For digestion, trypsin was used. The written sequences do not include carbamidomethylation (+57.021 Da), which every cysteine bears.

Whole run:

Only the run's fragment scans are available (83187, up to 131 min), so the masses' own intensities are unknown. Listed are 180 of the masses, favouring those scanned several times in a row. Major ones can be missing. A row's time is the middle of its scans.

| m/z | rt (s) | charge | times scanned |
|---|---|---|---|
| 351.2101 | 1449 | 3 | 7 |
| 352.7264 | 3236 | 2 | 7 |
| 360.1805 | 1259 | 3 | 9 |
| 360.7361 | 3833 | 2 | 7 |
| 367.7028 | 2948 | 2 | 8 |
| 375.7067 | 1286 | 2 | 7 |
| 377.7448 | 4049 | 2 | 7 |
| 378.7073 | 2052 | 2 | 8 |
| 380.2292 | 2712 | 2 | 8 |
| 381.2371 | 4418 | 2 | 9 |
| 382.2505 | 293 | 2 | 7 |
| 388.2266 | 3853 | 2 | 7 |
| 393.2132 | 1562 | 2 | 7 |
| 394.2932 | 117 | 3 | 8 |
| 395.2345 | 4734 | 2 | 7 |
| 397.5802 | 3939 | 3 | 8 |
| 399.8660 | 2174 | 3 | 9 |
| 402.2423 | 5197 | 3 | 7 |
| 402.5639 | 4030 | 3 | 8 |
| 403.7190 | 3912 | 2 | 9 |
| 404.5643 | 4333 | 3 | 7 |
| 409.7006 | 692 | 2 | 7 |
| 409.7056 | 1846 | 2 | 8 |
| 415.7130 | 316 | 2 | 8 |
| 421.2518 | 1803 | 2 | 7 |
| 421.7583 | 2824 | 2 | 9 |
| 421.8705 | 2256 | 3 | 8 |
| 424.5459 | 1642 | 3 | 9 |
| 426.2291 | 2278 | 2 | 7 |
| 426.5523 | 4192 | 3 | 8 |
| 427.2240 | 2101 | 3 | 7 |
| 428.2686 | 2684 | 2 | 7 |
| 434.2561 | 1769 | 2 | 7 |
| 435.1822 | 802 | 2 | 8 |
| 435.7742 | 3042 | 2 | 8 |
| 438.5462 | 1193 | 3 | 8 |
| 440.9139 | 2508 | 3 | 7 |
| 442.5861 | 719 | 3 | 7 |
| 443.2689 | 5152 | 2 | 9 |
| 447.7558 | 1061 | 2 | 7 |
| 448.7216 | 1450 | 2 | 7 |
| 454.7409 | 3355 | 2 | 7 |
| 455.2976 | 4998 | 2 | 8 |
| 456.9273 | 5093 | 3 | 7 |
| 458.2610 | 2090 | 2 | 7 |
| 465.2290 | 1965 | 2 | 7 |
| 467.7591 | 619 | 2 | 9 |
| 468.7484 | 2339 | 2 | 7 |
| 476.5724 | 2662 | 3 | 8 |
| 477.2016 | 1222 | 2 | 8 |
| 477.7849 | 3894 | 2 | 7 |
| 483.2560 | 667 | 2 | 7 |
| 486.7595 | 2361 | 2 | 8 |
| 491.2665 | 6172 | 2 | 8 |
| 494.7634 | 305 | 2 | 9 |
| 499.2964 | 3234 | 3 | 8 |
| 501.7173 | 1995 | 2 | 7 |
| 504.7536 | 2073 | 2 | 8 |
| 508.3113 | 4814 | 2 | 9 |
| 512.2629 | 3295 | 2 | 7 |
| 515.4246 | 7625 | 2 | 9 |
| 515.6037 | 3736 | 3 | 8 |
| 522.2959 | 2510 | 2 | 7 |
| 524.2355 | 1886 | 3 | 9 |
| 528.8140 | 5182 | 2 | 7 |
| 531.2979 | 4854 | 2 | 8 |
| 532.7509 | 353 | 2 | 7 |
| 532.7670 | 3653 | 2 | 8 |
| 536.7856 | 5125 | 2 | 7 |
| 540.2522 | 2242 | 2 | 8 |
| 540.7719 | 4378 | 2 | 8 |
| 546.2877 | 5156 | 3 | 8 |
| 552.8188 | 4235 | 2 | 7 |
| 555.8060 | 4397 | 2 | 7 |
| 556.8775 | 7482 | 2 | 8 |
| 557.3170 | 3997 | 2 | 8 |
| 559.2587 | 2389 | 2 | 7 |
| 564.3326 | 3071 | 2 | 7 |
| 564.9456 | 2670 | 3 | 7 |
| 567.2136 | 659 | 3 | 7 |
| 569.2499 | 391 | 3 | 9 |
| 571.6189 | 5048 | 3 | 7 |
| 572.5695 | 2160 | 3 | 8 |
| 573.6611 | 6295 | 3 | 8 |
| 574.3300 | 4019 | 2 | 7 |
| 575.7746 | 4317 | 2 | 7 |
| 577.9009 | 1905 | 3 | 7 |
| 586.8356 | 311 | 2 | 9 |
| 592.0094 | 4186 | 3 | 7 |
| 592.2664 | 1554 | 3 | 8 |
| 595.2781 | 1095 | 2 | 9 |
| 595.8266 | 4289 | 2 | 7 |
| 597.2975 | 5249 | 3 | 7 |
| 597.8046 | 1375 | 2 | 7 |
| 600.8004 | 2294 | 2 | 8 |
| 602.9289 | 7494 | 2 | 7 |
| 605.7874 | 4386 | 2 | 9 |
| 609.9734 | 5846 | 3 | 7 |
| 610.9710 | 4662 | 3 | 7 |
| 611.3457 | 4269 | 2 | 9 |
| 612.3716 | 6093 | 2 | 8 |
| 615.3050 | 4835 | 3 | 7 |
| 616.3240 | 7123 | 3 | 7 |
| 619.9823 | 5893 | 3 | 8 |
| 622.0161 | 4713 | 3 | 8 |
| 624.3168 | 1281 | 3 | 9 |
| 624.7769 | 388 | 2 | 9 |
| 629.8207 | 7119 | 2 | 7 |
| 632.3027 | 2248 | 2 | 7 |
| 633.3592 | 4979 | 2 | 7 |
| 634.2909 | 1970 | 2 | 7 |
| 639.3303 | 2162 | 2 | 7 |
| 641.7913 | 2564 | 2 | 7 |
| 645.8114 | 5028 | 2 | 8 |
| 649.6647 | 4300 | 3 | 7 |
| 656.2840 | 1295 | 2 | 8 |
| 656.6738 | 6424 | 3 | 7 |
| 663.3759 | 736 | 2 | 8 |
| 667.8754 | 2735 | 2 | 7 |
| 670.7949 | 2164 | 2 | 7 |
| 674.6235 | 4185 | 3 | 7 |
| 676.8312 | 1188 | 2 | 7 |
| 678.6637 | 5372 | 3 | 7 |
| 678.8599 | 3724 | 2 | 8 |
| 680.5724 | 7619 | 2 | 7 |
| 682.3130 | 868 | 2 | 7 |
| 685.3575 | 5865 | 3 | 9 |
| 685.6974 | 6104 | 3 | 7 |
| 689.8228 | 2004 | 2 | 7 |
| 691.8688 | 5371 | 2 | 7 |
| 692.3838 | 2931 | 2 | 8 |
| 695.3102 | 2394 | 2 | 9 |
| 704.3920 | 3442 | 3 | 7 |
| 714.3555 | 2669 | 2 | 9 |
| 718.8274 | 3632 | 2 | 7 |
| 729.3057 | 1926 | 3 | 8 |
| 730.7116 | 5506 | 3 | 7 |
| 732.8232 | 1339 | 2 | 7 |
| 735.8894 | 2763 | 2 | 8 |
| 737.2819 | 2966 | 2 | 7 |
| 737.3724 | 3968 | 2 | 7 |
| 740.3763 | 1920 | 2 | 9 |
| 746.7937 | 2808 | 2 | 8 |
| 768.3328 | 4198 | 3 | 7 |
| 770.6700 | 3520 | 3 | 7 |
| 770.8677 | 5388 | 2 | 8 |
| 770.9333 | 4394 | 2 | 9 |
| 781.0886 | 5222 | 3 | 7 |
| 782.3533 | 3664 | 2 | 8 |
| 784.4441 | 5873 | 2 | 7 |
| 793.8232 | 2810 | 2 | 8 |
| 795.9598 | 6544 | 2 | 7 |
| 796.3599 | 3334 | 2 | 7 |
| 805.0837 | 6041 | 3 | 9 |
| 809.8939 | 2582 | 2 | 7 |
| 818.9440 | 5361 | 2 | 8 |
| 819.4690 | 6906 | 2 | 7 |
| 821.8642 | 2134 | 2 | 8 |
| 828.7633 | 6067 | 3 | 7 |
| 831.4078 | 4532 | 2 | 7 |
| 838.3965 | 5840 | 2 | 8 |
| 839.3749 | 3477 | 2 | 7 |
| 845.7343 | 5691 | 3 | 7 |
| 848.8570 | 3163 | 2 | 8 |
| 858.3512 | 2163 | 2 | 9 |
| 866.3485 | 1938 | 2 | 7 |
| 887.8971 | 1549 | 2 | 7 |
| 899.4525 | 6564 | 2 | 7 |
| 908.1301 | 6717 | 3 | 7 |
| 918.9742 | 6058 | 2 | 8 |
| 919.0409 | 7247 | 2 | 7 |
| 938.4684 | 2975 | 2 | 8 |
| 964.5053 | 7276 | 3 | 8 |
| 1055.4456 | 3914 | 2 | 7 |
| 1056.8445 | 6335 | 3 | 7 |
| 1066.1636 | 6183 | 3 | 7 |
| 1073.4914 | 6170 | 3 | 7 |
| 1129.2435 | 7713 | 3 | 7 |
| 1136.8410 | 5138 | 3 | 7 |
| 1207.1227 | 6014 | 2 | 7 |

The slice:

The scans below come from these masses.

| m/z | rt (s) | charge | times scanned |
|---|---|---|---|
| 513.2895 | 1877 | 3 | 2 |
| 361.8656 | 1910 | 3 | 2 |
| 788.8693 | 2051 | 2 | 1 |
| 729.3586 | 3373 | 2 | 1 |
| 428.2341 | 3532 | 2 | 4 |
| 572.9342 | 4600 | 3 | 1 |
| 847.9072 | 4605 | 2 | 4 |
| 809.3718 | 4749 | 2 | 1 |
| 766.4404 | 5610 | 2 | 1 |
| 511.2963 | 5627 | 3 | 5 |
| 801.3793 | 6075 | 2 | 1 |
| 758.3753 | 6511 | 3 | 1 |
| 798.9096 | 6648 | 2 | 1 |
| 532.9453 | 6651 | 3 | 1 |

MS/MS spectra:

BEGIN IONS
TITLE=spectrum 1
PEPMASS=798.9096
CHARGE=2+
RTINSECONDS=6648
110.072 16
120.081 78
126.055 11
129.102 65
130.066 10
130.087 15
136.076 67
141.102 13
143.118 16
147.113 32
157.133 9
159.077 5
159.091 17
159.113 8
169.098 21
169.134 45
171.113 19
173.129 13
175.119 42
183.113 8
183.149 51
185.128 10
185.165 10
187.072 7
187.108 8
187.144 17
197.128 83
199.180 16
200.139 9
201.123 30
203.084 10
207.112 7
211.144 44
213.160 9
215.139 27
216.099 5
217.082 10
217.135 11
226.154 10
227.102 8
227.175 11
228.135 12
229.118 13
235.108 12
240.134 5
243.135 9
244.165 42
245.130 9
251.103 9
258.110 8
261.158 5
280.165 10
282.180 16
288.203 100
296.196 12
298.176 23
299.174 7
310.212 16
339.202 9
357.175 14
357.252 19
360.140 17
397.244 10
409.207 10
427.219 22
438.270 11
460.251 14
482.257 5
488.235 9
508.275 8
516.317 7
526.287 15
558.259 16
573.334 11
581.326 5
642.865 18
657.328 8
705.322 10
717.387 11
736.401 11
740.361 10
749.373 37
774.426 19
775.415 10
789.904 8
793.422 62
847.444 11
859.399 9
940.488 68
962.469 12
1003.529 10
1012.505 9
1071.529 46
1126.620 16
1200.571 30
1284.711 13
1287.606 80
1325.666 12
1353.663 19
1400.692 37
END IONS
Top candidate: VPLSEMFGYIGDLR
Match confidence: secure, 99%
Peak identities: 120.081 is F immonium, 136.076 is Y immonium, 143.118 is internal IG-CO, 169.134 is a(2), 171.113 is internal IG, 173.129 is internal LS-CO, 175.119 is y(1), 183.113 is internal LS-H2O, 183.149 is internal PL-CO, 197.128 is b(2), 201.123 is internal LS, 211.144 is internal PL, 217.082 is internal SE, 229.118 is internal DL, 280.165 is internal PLS-H2O, 288.203 is y(2), 298.176 is internal PLS, 310.212 is b(3), 397.244 is b(4), 427.219 is internal PLSE, 460.251 is y(4), 508.275 is b(5)-H2O, 526.287 is b(5), 558.259 is internal PLSEM, 573.334 is y(5), 657.328 is b(6), 736.401 is y(6), 740.361 is y(13)-H2O++, 749.373 is y(13)++, 775.415 is y(7)-H2O, 789.904 is p-H2O++, 793.422 is y(7), 940.488 is y(8), 1071.529 is y(9), 1200.571 is y(10), 1287.606 is y(11), 1400.692 is y(12)

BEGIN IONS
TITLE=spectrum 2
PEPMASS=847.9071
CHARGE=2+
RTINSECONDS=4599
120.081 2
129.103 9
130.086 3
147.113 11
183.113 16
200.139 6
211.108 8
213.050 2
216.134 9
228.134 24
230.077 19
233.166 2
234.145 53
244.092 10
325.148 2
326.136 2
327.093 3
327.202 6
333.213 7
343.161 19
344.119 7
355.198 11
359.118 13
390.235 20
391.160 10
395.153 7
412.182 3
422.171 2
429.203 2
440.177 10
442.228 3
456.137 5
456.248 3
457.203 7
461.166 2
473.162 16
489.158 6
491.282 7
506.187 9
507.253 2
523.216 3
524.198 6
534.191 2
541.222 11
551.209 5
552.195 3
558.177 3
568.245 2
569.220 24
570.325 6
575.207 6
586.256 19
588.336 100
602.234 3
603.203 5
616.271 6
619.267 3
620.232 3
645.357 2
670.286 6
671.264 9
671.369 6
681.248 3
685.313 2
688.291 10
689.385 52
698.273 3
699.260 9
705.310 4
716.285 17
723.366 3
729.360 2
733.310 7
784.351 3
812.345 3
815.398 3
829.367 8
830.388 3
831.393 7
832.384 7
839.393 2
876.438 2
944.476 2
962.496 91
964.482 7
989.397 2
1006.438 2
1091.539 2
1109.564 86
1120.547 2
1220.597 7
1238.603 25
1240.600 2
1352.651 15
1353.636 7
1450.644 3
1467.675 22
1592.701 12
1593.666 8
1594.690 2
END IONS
Top candidate: LNDNEFLCTPTGVSK
Match confidence: secure, 99%
Peak identities: 120.081 is F immonium, 129.103 is y(1)-H2O, 130.086 is y(1)-NH3, 147.113 is y(1), 200.139 is a(2), 211.108 is b(2)-NH3, 216.134 is y(2)-H2O, 228.134 is b(2), 230.077 is internal ND, 234.145 is y(2), 244.092 is internal NE, 325.148 is b(3)-H2O, 326.136 is b(3)-NH3, 333.213 is y(3), 343.161 is b(3), 344.119 is internal NDN, 355.198 is internal PTGV, 359.118 is internal DNE, 390.235 is y(4), 391.160 is internal NEF, 440.177 is b(4)-NH3, 442.228 is internal PTGVS, 457.203 is b(4), 473.162 is internal NDNE, 491.282 is y(5), 506.187 is internal DNEF, 569.220 is b(5)-NH3, 570.325 is y(6)-H2O, 588.336 is y(6), 671.369 is y(7)-H2O, 689.385 is y(7), 716.285 is b(6)-NH3, 733.310 is b(6), 829.367 is b(7)-NH3, 832.384 is y(8)-NH3, 839.393 is p-NH3++, 962.496 is y(9), 989.397 is b(8)-NH3, 1006.438 is b(8), 1109.564 is y(10), 1220.597 is y(11)-H2O, 1238.603 is y(11), 1352.651 is y(12), 1450.644 is y(13)-NH3, 1467.675 is y(13)

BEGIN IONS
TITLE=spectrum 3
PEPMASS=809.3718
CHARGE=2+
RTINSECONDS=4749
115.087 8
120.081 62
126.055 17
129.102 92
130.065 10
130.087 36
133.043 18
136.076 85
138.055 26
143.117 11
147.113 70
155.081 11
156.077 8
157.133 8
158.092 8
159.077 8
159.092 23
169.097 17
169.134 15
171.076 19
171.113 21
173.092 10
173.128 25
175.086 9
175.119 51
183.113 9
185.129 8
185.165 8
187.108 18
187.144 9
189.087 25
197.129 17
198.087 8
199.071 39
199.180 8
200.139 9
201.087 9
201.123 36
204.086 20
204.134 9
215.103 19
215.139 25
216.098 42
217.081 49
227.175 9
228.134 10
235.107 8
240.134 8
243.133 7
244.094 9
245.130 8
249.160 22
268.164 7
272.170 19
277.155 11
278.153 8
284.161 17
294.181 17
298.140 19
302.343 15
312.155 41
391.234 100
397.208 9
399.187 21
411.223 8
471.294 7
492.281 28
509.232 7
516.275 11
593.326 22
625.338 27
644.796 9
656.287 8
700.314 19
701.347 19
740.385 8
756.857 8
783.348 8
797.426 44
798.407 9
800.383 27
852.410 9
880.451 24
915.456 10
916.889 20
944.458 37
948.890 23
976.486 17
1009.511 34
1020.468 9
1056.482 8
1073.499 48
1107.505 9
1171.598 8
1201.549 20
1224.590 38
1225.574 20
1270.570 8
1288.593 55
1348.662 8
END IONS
Top candidate: ESISQEM(ox)GFTTPFK
Match confidence: probable, 90%
Peak identities: 120.081 is F immonium, 129.102 is y(1)-H2O, 130.087 is y(1)-NH3, 147.113 is y(1), 189.087 is a(2), 199.071 is b(2)-H2O, 217.081 is b(2), 277.155 is y(2)-NH3, 294.181 is y(2), 312.155 is b(3)-H2O, 391.234 is y(3), 399.187 is b(4)-H2O, 492.281 is y(4), 593.326 is y(5), 644.796 is y(11)++, 656.287 is b(6)-H2O, 701.347 is y(12)++, 740.385 is y(6), 797.426 is y(7), 800.383 is p-H2O++, 880.451 is y(8)-CH4SO, 944.458 is y(8), 1056.482 is y(9)-NH3, 1073.499 is y(9), 1201.549 is y(10), 1224.590 is y(11)-CH4SO, 1270.570 is y(11)-H2O, 1288.593 is y(11)

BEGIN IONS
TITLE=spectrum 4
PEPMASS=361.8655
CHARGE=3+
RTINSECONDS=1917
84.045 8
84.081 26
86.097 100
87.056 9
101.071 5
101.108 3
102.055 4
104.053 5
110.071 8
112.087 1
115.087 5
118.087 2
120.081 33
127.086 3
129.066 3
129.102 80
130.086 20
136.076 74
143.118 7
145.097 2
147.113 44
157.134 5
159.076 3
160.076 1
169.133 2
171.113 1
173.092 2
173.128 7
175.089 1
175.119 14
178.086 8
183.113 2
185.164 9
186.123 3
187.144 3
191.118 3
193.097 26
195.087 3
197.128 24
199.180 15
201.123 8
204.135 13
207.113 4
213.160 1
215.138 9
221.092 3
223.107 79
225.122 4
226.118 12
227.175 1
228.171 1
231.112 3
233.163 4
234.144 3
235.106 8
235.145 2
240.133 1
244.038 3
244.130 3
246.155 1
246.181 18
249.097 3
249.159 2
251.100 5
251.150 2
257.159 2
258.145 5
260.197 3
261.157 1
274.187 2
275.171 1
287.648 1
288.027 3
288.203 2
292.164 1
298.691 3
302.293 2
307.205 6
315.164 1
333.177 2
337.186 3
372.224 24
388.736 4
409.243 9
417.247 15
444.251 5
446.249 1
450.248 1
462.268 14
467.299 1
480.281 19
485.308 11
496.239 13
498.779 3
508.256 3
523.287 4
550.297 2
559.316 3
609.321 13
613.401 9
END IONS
Top candidate: SYGYKLPQK
Match confidence: secure, 99%
Peak identities: 84.045 is Q-NH3 immonium, 84.081 is K-NH3 immonium, 86.097 is L/I immonium, 101.071 is Q immonium, 101.108 is K immonium, 129.102 is y(1)-H2O, 130.086 is y(1)-NH3, 136.076 is Y immonium, 147.113 is y(1), 193.097 is internal YG-CO, 221.092 is internal YG, 223.107 is a(2), 226.118 is internal PQ, 251.100 is b(2), 257.159 is y(2)-H2O, 258.145 is y(2)-NH3, 275.171 is y(2), 292.164 is internal YK, 298.691 is y(5)-NH3++, 307.205 is y(5)++, 372.224 is y(3), 388.736 is y(6)++, 417.247 is y(7)++, 462.268 is internal GYKL, 467.299 is y(4)-H2O, 485.308 is y(4), 498.779 is y(8)++, 613.401 is y(5)

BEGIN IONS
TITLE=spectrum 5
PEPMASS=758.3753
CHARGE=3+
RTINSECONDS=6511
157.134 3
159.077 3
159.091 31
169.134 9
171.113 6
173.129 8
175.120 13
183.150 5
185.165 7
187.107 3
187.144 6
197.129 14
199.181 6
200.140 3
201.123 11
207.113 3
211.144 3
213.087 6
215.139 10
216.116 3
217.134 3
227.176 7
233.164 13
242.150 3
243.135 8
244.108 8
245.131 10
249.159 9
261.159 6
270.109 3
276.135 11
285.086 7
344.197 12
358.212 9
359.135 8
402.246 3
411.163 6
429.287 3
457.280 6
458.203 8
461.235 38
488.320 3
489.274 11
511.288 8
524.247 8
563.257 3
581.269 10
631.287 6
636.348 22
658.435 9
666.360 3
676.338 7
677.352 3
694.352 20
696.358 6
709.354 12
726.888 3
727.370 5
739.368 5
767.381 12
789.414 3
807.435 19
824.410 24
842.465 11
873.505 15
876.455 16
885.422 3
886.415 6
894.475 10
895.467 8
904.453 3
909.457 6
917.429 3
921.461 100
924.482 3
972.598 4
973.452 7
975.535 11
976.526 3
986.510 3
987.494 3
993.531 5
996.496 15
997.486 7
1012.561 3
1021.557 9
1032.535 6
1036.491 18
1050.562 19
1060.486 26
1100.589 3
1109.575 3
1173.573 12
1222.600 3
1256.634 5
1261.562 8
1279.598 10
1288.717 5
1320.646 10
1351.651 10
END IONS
Top candidate: ESGHIGIISVGWDPGMFSLNR as its M+1 isotope
Match confidence: secure, 99%
Peak identities: 159.091 is W immonium, 171.113 is internal IG, 173.129 is internal IS-CO, 175.120 is y(1), 187.107 is internal SV, 199.181 is internal II-CO, 201.123 is internal IS, 213.087 is internal DP, 216.116 is internal GW-CO, 227.176 is internal II, 244.108 is internal GW, 270.109 is internal DPG, 359.135 is internal GWD, 402.246 is y(3), 411.163 is b(4), 458.203 is internal VGWD, 461.235 is y(8)++, 489.274 is y(4), 524.247 is b(5), 563.257 is b(6)-H2O, 581.269 is b(6), 631.287 is y(11)-H2O++, 636.348 is y(5), 666.360 is a(7), 676.338 is b(13)++, 694.352 is b(7), 767.381 is y(6), 807.435 is b(8), 824.410 is y(7), 876.455 is b(9)-H2O, 894.475 is b(9), 921.461 is y(8), 975.535 is b(10)-H2O, 993.531 is b(10), 1032.535 is b(11)-H2O, 1036.491 is y(9), 1050.562 is b(11), 1261.562 is y(11)-H2O, 1279.598 is y(11), 1351.651 is b(13)

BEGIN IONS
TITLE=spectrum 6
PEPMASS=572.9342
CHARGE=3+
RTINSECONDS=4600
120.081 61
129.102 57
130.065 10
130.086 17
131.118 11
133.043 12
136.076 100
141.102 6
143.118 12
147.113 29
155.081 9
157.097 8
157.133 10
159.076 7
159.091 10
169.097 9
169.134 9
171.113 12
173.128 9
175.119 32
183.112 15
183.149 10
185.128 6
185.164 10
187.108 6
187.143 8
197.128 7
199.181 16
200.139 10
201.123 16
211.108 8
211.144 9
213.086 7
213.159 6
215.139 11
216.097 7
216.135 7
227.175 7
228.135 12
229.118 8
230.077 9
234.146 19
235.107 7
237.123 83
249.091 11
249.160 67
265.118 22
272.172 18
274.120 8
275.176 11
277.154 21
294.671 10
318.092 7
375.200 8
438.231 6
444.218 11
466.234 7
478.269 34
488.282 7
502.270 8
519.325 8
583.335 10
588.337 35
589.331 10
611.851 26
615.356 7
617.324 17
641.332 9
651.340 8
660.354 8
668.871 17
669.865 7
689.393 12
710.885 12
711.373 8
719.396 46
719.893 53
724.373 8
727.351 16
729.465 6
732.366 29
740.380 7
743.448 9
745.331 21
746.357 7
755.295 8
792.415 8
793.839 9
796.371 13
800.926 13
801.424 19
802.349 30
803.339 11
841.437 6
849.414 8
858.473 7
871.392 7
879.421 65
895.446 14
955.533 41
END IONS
Relative to scan 2, this peptide measures about 21.98 Da heavier. Shared peaks include scan 2's b(2), y(1), y(2), y(6) and y(7). Shifted by that mass: scan 2's b(6) to 755.295.
Top candidate: LNDNEFLCTPTGVSK with a sodium ion in place of a proton (+21.982 Da) (unlocalised)
Match confidence: probable, 90%
Peak identities: 120.081 is F immonium, 129.102 is y(1)-H2O, 130.086 is y(1)-NH3, 133.043 is C(cam) immonium, 147.113 is y(1), 187.108 is y(4)-NH3++, 200.139 is a(2), 211.108 is b(2)-NH3, 216.135 is y(2)-H2O, 228.135 is b(2), 234.146 is y(2), 294.671 is y(6)++, 588.337 is y(6), 689.393 is y(7), 745.331 is y(13)++, 755.295 is b(6), 793.839 is y(14)-NH3++, 802.349 is y(14)++, 849.414 is y(8)

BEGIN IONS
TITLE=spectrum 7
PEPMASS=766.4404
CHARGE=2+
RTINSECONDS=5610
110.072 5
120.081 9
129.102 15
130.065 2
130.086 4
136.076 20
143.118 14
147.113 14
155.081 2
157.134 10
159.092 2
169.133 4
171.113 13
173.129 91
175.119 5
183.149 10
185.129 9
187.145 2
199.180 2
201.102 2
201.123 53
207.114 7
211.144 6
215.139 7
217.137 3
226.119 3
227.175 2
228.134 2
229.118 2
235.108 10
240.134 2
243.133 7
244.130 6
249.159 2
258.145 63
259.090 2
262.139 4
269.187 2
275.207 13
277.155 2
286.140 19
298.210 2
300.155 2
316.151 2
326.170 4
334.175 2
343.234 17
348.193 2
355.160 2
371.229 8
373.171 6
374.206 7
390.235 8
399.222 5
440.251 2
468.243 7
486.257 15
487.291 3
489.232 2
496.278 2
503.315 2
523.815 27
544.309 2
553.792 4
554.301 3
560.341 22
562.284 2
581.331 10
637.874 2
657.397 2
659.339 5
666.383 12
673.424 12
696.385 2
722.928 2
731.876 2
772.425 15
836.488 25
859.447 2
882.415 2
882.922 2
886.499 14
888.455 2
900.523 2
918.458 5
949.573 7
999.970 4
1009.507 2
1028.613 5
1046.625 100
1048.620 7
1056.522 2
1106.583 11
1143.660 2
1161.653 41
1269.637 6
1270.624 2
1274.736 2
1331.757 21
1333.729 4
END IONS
Top candidate: SLGLDPIYLGIDKK
Match confidence: secure, 99%
Peak identities: 129.102 is y(1)-H2O, 130.086 is y(1)-NH3, 136.076 is Y immonium, 143.118 is internal LG-CO, 147.113 is y(1), 171.113 is internal LG, 173.129 is a(2), 183.149 is internal PI-CO, 201.123 is b(2), 211.144 is internal PI, 229.118 is internal LD, 240.134 is b(3)-H2O, 244.130 is internal DK, 249.159 is internal IY-CO, 258.145 is b(3), 275.207 is y(2), 277.155 is internal IY, 286.140 is internal GLD, 326.170 is internal LDP, 334.175 is internal YLG, 343.234 is a(4), 371.229 is b(4), 374.206 is internal PIY, 390.235 is y(3), 399.222 is internal LGLD, 468.243 is b(5)-H2O, 486.257 is b(5), 487.291 is internal PIYL, 489.232 is internal DPIY, 503.315 is y(4), 523.815 is y(9)++, 544.309 is internal PIYLG, 560.341 is y(5), 581.331 is y(10)++, 637.874 is y(11)++, 657.397 is internal PIYLGI, 666.383 is y(12)++, 673.424 is y(6), 722.928 is y(13)++, 836.488 is y(7), 949.573 is y(8), 1028.613 is y(9)-H2O, 1046.625 is y(9), 1161.653 is y(10), 1274.736 is y(11), 1331.757 is y(12)

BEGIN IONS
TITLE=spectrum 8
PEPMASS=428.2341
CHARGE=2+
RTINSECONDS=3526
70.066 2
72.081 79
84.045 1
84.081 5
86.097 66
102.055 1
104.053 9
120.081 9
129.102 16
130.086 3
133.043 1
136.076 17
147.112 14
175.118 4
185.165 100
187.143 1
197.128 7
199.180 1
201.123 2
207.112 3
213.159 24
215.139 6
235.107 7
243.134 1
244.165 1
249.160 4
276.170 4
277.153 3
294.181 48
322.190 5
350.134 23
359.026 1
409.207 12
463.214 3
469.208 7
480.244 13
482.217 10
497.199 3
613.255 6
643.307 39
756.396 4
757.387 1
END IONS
Top candidate: unidentified

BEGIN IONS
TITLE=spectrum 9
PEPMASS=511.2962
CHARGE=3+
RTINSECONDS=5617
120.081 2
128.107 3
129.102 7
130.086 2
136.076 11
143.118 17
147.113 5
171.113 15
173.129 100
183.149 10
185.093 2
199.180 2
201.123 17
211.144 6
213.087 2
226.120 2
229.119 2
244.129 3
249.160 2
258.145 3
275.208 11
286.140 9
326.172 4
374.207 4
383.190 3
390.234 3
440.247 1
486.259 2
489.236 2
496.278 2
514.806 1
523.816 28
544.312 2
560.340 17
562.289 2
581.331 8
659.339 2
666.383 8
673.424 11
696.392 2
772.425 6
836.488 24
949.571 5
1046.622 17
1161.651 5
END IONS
The same neutral mass as scan 7, at another charge and at about the same time. The peaks in common include scan 7's y(6), y(7), y(8), y(9), y(9)++, y(10), y(10)++ and y(12)++.
Top candidate: SLGLDPIYLGIDKK
Match confidence: secure, 99%
Peak identities: 129.102 is y(1)-H2O, 130.086 is y(1)-NH3, 136.076 is Y immonium, 143.118 is internal LG-CO, 147.113 is y(1), 171.113 is internal LG, 173.129 is a(2), 183.149 is internal PI-CO, 185.093 is internal DP-CO, 201.123 is b(2), 211.144 is internal PI, 213.087 is internal DP, 229.119 is internal LD, 244.129 is internal DK, 258.145 is b(3), 275.208 is y(2), 286.140 is internal GLD, 326.172 is internal LDP, 374.207 is internal PIY, 383.190 is internal GLDP, 390.234 is y(3), 486.259 is b(5), 489.236 is internal DPIY, 514.806 is y(9)-H2O++, 523.816 is y(9)++, 544.312 is internal PIYLG, 560.340 is y(5), 581.331 is y(10)++, 666.383 is y(12)++, 673.424 is y(6), 696.392 is b(7), 836.488 is y(7), 949.571 is y(8), 1046.622 is y(9), 1161.651 is y(10)

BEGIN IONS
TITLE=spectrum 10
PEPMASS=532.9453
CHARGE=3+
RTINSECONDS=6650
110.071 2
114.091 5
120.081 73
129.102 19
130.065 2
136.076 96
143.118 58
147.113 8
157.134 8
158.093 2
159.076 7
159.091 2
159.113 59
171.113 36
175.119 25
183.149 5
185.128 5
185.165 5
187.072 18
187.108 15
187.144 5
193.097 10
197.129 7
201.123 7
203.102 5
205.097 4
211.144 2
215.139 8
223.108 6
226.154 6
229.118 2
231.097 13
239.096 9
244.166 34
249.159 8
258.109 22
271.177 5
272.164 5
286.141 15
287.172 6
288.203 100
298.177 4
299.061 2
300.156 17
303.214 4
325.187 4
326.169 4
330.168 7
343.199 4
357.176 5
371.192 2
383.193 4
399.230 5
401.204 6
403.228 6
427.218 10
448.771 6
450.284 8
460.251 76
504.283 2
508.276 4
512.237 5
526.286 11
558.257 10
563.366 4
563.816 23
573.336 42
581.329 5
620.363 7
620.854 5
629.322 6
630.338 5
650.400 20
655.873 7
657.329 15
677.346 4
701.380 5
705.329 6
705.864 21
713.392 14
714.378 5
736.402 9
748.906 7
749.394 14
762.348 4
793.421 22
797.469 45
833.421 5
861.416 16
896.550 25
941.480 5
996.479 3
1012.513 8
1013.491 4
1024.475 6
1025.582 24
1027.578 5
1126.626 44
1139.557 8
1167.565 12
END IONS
Same neutral mass as scan 1, in a different charge state and at about the same time. Shared peaks include scan 1's b(5), b(6), y(1), y(2), y(4), y(5), y(6) and y(7).
Top candidate: VPLSEMFGYIGDLR
Match confidence: probable, 90%
Peak identities: 120.081 is F immonium, 136.076 is Y immonium, 158.093 is y(1)-NH3, 175.119 is y(1), 197.129 is b(2), 271.177 is y(2)-NH3, 286.141 is internal IGD, 287.172 is y(5)++, 288.203 is y(2), 298.177 is internal PLS, 330.168 is internal LSE, 403.228 is y(3), 427.218 is internal PLSE, 460.251 is y(4), 508.276 is b(5)-H2O, 526.286 is b(5), 558.257 is internal PLSEM, 573.336 is y(5), 657.329 is b(6), 705.329 is internal PLSEMF, 736.402 is y(6), 793.421 is y(7), 833.421 is a(8), 861.416 is b(8), 1024.475 is b(9)

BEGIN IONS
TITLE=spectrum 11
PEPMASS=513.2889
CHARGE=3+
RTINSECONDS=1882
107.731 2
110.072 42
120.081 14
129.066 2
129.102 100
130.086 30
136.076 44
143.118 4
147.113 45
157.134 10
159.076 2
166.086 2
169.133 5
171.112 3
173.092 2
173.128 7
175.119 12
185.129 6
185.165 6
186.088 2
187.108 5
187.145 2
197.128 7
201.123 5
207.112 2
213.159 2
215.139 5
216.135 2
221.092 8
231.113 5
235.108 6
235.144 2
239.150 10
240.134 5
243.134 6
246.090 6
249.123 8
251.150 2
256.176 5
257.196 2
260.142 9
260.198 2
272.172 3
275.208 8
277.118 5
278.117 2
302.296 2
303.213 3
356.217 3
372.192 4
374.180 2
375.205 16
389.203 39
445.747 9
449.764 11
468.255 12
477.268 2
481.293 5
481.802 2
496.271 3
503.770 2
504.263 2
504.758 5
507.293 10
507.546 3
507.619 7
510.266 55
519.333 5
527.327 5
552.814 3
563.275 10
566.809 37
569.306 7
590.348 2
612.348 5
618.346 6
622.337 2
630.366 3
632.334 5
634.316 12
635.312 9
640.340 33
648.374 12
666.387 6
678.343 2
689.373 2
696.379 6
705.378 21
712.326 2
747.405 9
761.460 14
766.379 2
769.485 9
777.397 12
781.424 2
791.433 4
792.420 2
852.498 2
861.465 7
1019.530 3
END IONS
Top candidate: IRPDSAHIELMKK
Match confidence: secure, 99%
Peak identities: 110.072 is H immonium, 129.102 is y(1)-H2O, 130.086 is y(1)-NH3, 147.113 is y(1), 159.076 is internal SA, 175.119 is b(3)-H2O++, 215.139 is internal IE-CO, 243.134 is internal IE, 251.150 is internal HI, 257.196 is y(2)-H2O, 260.142 is internal MK, 275.208 is y(2), 356.217 is internal IEL, 389.203 is b(7)++, 445.747 is b(8)++, 449.764 is y(7)++, 507.293 is p-H2O+++, 507.619 is p-NH3+++, 510.266 is b(9)++, 519.333 is y(4), 566.809 is b(10)++, 569.306 is b(5), 612.348 is a(6), 622.337 is b(6)-H2O, 630.366 is y(5)-H2O, 632.334 is b(11)++, 640.340 is b(6), 648.374 is y(5), 696.379 is b(12)++, 761.460 is y(6), 777.397 is b(7), 1019.530 is b(9)

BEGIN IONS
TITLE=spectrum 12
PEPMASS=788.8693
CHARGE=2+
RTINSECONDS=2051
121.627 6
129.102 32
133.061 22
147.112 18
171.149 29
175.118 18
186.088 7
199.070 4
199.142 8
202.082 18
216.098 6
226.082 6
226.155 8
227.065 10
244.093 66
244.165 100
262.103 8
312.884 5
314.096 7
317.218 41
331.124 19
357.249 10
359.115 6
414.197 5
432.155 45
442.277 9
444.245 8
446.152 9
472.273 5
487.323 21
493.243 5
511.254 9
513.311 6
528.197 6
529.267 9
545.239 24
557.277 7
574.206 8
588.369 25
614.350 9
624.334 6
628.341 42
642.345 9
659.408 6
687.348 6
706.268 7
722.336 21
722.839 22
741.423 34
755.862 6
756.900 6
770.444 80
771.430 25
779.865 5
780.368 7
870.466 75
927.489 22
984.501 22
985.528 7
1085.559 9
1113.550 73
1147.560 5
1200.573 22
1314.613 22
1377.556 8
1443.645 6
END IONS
Top candidate: VVSRADLEGGESNEN as its M+1 isotope
Match confidence: secure, 99%
Peak identities: 133.061 is y(1), 171.149 is a(2), 199.142 is b(2), 202.082 is internal SN, 244.093 is y(2)-H2O, 262.103 is y(2), 331.124 is internal ESN, 359.115 is y(3)-NH3, 442.277 is b(4), 446.152 is y(4)-NH3, 513.311 is b(5), 557.277 is b(11)++, 574.206 is y(5)-H2O, 628.341 is b(6), 706.268 is y(7), 722.336 is b(14)++, 722.839 is b(14)++ M+1, 741.423 is b(7), 870.466 is b(8), 927.489 is b(9), 984.501 is b(10), 1085.559 is a(11), 1113.550 is b(11), 1200.573 is b(12), 1314.613 is b(13), 1443.645 is b(14)

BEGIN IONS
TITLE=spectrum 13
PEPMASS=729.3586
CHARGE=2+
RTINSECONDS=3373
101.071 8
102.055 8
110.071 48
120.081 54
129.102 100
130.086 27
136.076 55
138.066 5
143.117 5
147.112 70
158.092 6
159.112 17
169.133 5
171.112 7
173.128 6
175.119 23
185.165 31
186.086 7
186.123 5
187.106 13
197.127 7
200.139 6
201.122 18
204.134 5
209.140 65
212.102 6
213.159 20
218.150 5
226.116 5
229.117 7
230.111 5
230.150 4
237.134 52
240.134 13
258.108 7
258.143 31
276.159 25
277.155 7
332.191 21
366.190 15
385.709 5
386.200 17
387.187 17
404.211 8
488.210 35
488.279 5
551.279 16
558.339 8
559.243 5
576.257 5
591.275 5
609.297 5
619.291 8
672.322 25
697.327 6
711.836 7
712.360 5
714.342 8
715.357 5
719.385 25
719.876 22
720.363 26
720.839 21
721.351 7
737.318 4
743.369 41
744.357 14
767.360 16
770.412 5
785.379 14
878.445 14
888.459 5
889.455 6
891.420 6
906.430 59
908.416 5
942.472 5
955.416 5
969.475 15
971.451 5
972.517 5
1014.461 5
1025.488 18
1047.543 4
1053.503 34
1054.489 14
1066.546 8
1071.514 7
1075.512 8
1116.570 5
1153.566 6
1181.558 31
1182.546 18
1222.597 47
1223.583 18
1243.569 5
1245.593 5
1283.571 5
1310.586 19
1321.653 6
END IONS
Top candidate: SREDAIAYFQEK as its M+1 isotope
Match confidence: secure, 99%
Peak identities: 101.071 is Q immonium, 102.055 is E immonium, 120.081 is F immonium, 129.102 is y(1)-H2O, 130.086 is y(1)-NH3, 136.076 is Y immonium, 147.112 is y(1), 258.143 is y(2)-H2O, 276.159 is y(2), 386.200 is y(3)-H2O, 387.187 is y(3)-NH3, 404.211 is y(3), 488.210 is b(4), 551.279 is y(4), 559.243 is b(5), 591.275 is b(10)++, 672.322 is b(6), 697.327 is y(5)-NH3, 714.342 is y(5), 743.369 is b(7), 767.360 is y(6)-H2O, 785.379 is y(6), 906.430 is b(8), 1053.503 is b(9), 1181.558 is b(10), 1310.586 is b(11)

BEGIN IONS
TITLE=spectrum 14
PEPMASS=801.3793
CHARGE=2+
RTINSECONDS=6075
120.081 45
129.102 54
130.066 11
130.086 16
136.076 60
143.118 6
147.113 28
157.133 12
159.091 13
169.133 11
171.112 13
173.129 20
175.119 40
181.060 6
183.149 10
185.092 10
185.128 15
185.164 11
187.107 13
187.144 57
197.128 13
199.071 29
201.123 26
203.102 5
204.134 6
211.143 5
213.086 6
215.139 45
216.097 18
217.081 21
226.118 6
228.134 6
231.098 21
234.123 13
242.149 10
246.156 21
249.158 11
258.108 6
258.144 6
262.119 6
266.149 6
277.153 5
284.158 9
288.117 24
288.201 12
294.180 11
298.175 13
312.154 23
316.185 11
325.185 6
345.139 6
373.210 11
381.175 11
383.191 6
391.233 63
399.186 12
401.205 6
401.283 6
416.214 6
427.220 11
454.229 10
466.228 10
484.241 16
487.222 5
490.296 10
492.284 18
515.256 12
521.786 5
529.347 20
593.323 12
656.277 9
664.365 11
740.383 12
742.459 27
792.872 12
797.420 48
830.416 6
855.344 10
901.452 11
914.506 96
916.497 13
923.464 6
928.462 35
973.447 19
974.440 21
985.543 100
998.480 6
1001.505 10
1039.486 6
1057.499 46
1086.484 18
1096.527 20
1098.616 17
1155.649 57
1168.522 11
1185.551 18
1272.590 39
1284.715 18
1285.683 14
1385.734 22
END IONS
Relative to scan 3, the neutral mass is about 15.99 Da lighter. The peaks in common include scan 3's b(2), y(1), y(2), y(3), y(4), y(5) and y(7). Shifted by that mass: that scan's y(8) to 928.462, y(9) to 1057.499, y(10) to 1185.551, y(11) to 1272.590.
Top candidate: ESISQEMGFTTPFK
Match confidence: secure, 99%
Peak identities: 120.081 is F immonium, 129.102 is y(1)-H2O, 130.086 is y(1)-NH3, 147.113 is y(1), 199.071 is b(2)-H2O, 217.081 is b(2), 277.153 is y(2)-NH3, 294.180 is y(2), 312.154 is b(3)-H2O, 345.139 is internal SQE, 391.233 is y(3), 399.186 is b(4)-H2O, 416.214 is internal SISQ, 492.284 is y(4), 593.323 is y(5), 792.872 is p-NH3++, 797.420 is y(7), 928.462 is y(8), 1039.486 is y(9)-H2O, 1057.499 is y(9), 1168.522 is y(10)-NH3, 1185.551 is y(10), 1272.590 is y(11)

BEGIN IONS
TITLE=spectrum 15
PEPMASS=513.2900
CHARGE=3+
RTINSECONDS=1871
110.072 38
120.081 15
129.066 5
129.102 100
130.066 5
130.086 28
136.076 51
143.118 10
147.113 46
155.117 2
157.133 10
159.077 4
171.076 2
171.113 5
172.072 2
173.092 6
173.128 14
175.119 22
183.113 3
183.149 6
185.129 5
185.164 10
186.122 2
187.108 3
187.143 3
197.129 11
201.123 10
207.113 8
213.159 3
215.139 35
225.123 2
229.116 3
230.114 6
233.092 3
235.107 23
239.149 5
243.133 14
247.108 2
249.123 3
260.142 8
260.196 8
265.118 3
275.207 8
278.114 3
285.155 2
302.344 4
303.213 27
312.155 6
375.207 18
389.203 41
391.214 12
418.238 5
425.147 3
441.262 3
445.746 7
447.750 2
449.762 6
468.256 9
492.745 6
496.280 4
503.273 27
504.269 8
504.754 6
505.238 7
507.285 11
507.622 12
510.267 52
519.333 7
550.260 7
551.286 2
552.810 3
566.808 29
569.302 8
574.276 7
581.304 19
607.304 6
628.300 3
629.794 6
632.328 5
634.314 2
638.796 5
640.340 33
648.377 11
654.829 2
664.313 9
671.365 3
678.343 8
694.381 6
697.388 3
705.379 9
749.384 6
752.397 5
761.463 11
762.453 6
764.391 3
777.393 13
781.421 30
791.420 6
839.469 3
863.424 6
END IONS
The same precursor as scan 11 and at about the same time. The peaks in common include scan 11's b(10)++, b(11)++, y(1), y(2), y(4), y(5), y(6) and y(7)++.
Top candidate: IRPDSAHIELMKK
Match confidence: secure, 99%
Peak identities: 110.072 is H immonium, 129.102 is y(1)-H2O, 130.086 is y(1)-NH3, 147.113 is y(1), 175.119 is b(3)-H2O++, 275.207 is y(2), 285.155 is b(5)++, 389.203 is b(7)++, 445.746 is b(8)++, 449.762 is y(7)++, 507.285 is p-H2O+++, 507.622 is p-H2O+++ M+1, 510.267 is b(9)++, 519.333 is y(4), 566.808 is b(10)++, 569.302 is b(5), 632.328 is b(11)++, 640.340 is b(6), 648.377 is y(5), 761.463 is y(6), 777.393 is b(7)

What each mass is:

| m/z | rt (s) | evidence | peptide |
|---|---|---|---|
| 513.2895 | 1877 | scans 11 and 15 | IRPDSAHIELMKK |
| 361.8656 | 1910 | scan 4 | SYGYKLPQK |
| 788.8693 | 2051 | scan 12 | VVSRADLEGGESNEN as its M+1 isotope |
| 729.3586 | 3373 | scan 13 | SREDAIAYFQEK as its M+1 isotope |
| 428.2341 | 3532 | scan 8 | unlabelled |
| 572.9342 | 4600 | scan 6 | LNDNEFLCTPTGVSK and a sodium ion in place of a proton (+21.982 Da), position not fixed by the fragments |
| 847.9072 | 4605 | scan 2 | LNDNEFLCTPTGVSK |
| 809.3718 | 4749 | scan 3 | ESISQEM(ox)GFTTPFK |
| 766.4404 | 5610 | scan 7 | SLGLDPIYLGIDKK |
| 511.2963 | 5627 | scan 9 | SLGLDPIYLGIDKK |
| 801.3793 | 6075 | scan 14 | ESISQEMGFTTPFK |
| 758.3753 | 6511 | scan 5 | ESGHIGIISVGWDPGMFSLNR as its M+1 isotope |
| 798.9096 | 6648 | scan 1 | VPLSEMFGYIGDLR |
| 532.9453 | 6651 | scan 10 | VPLSEMFGYIGDLR |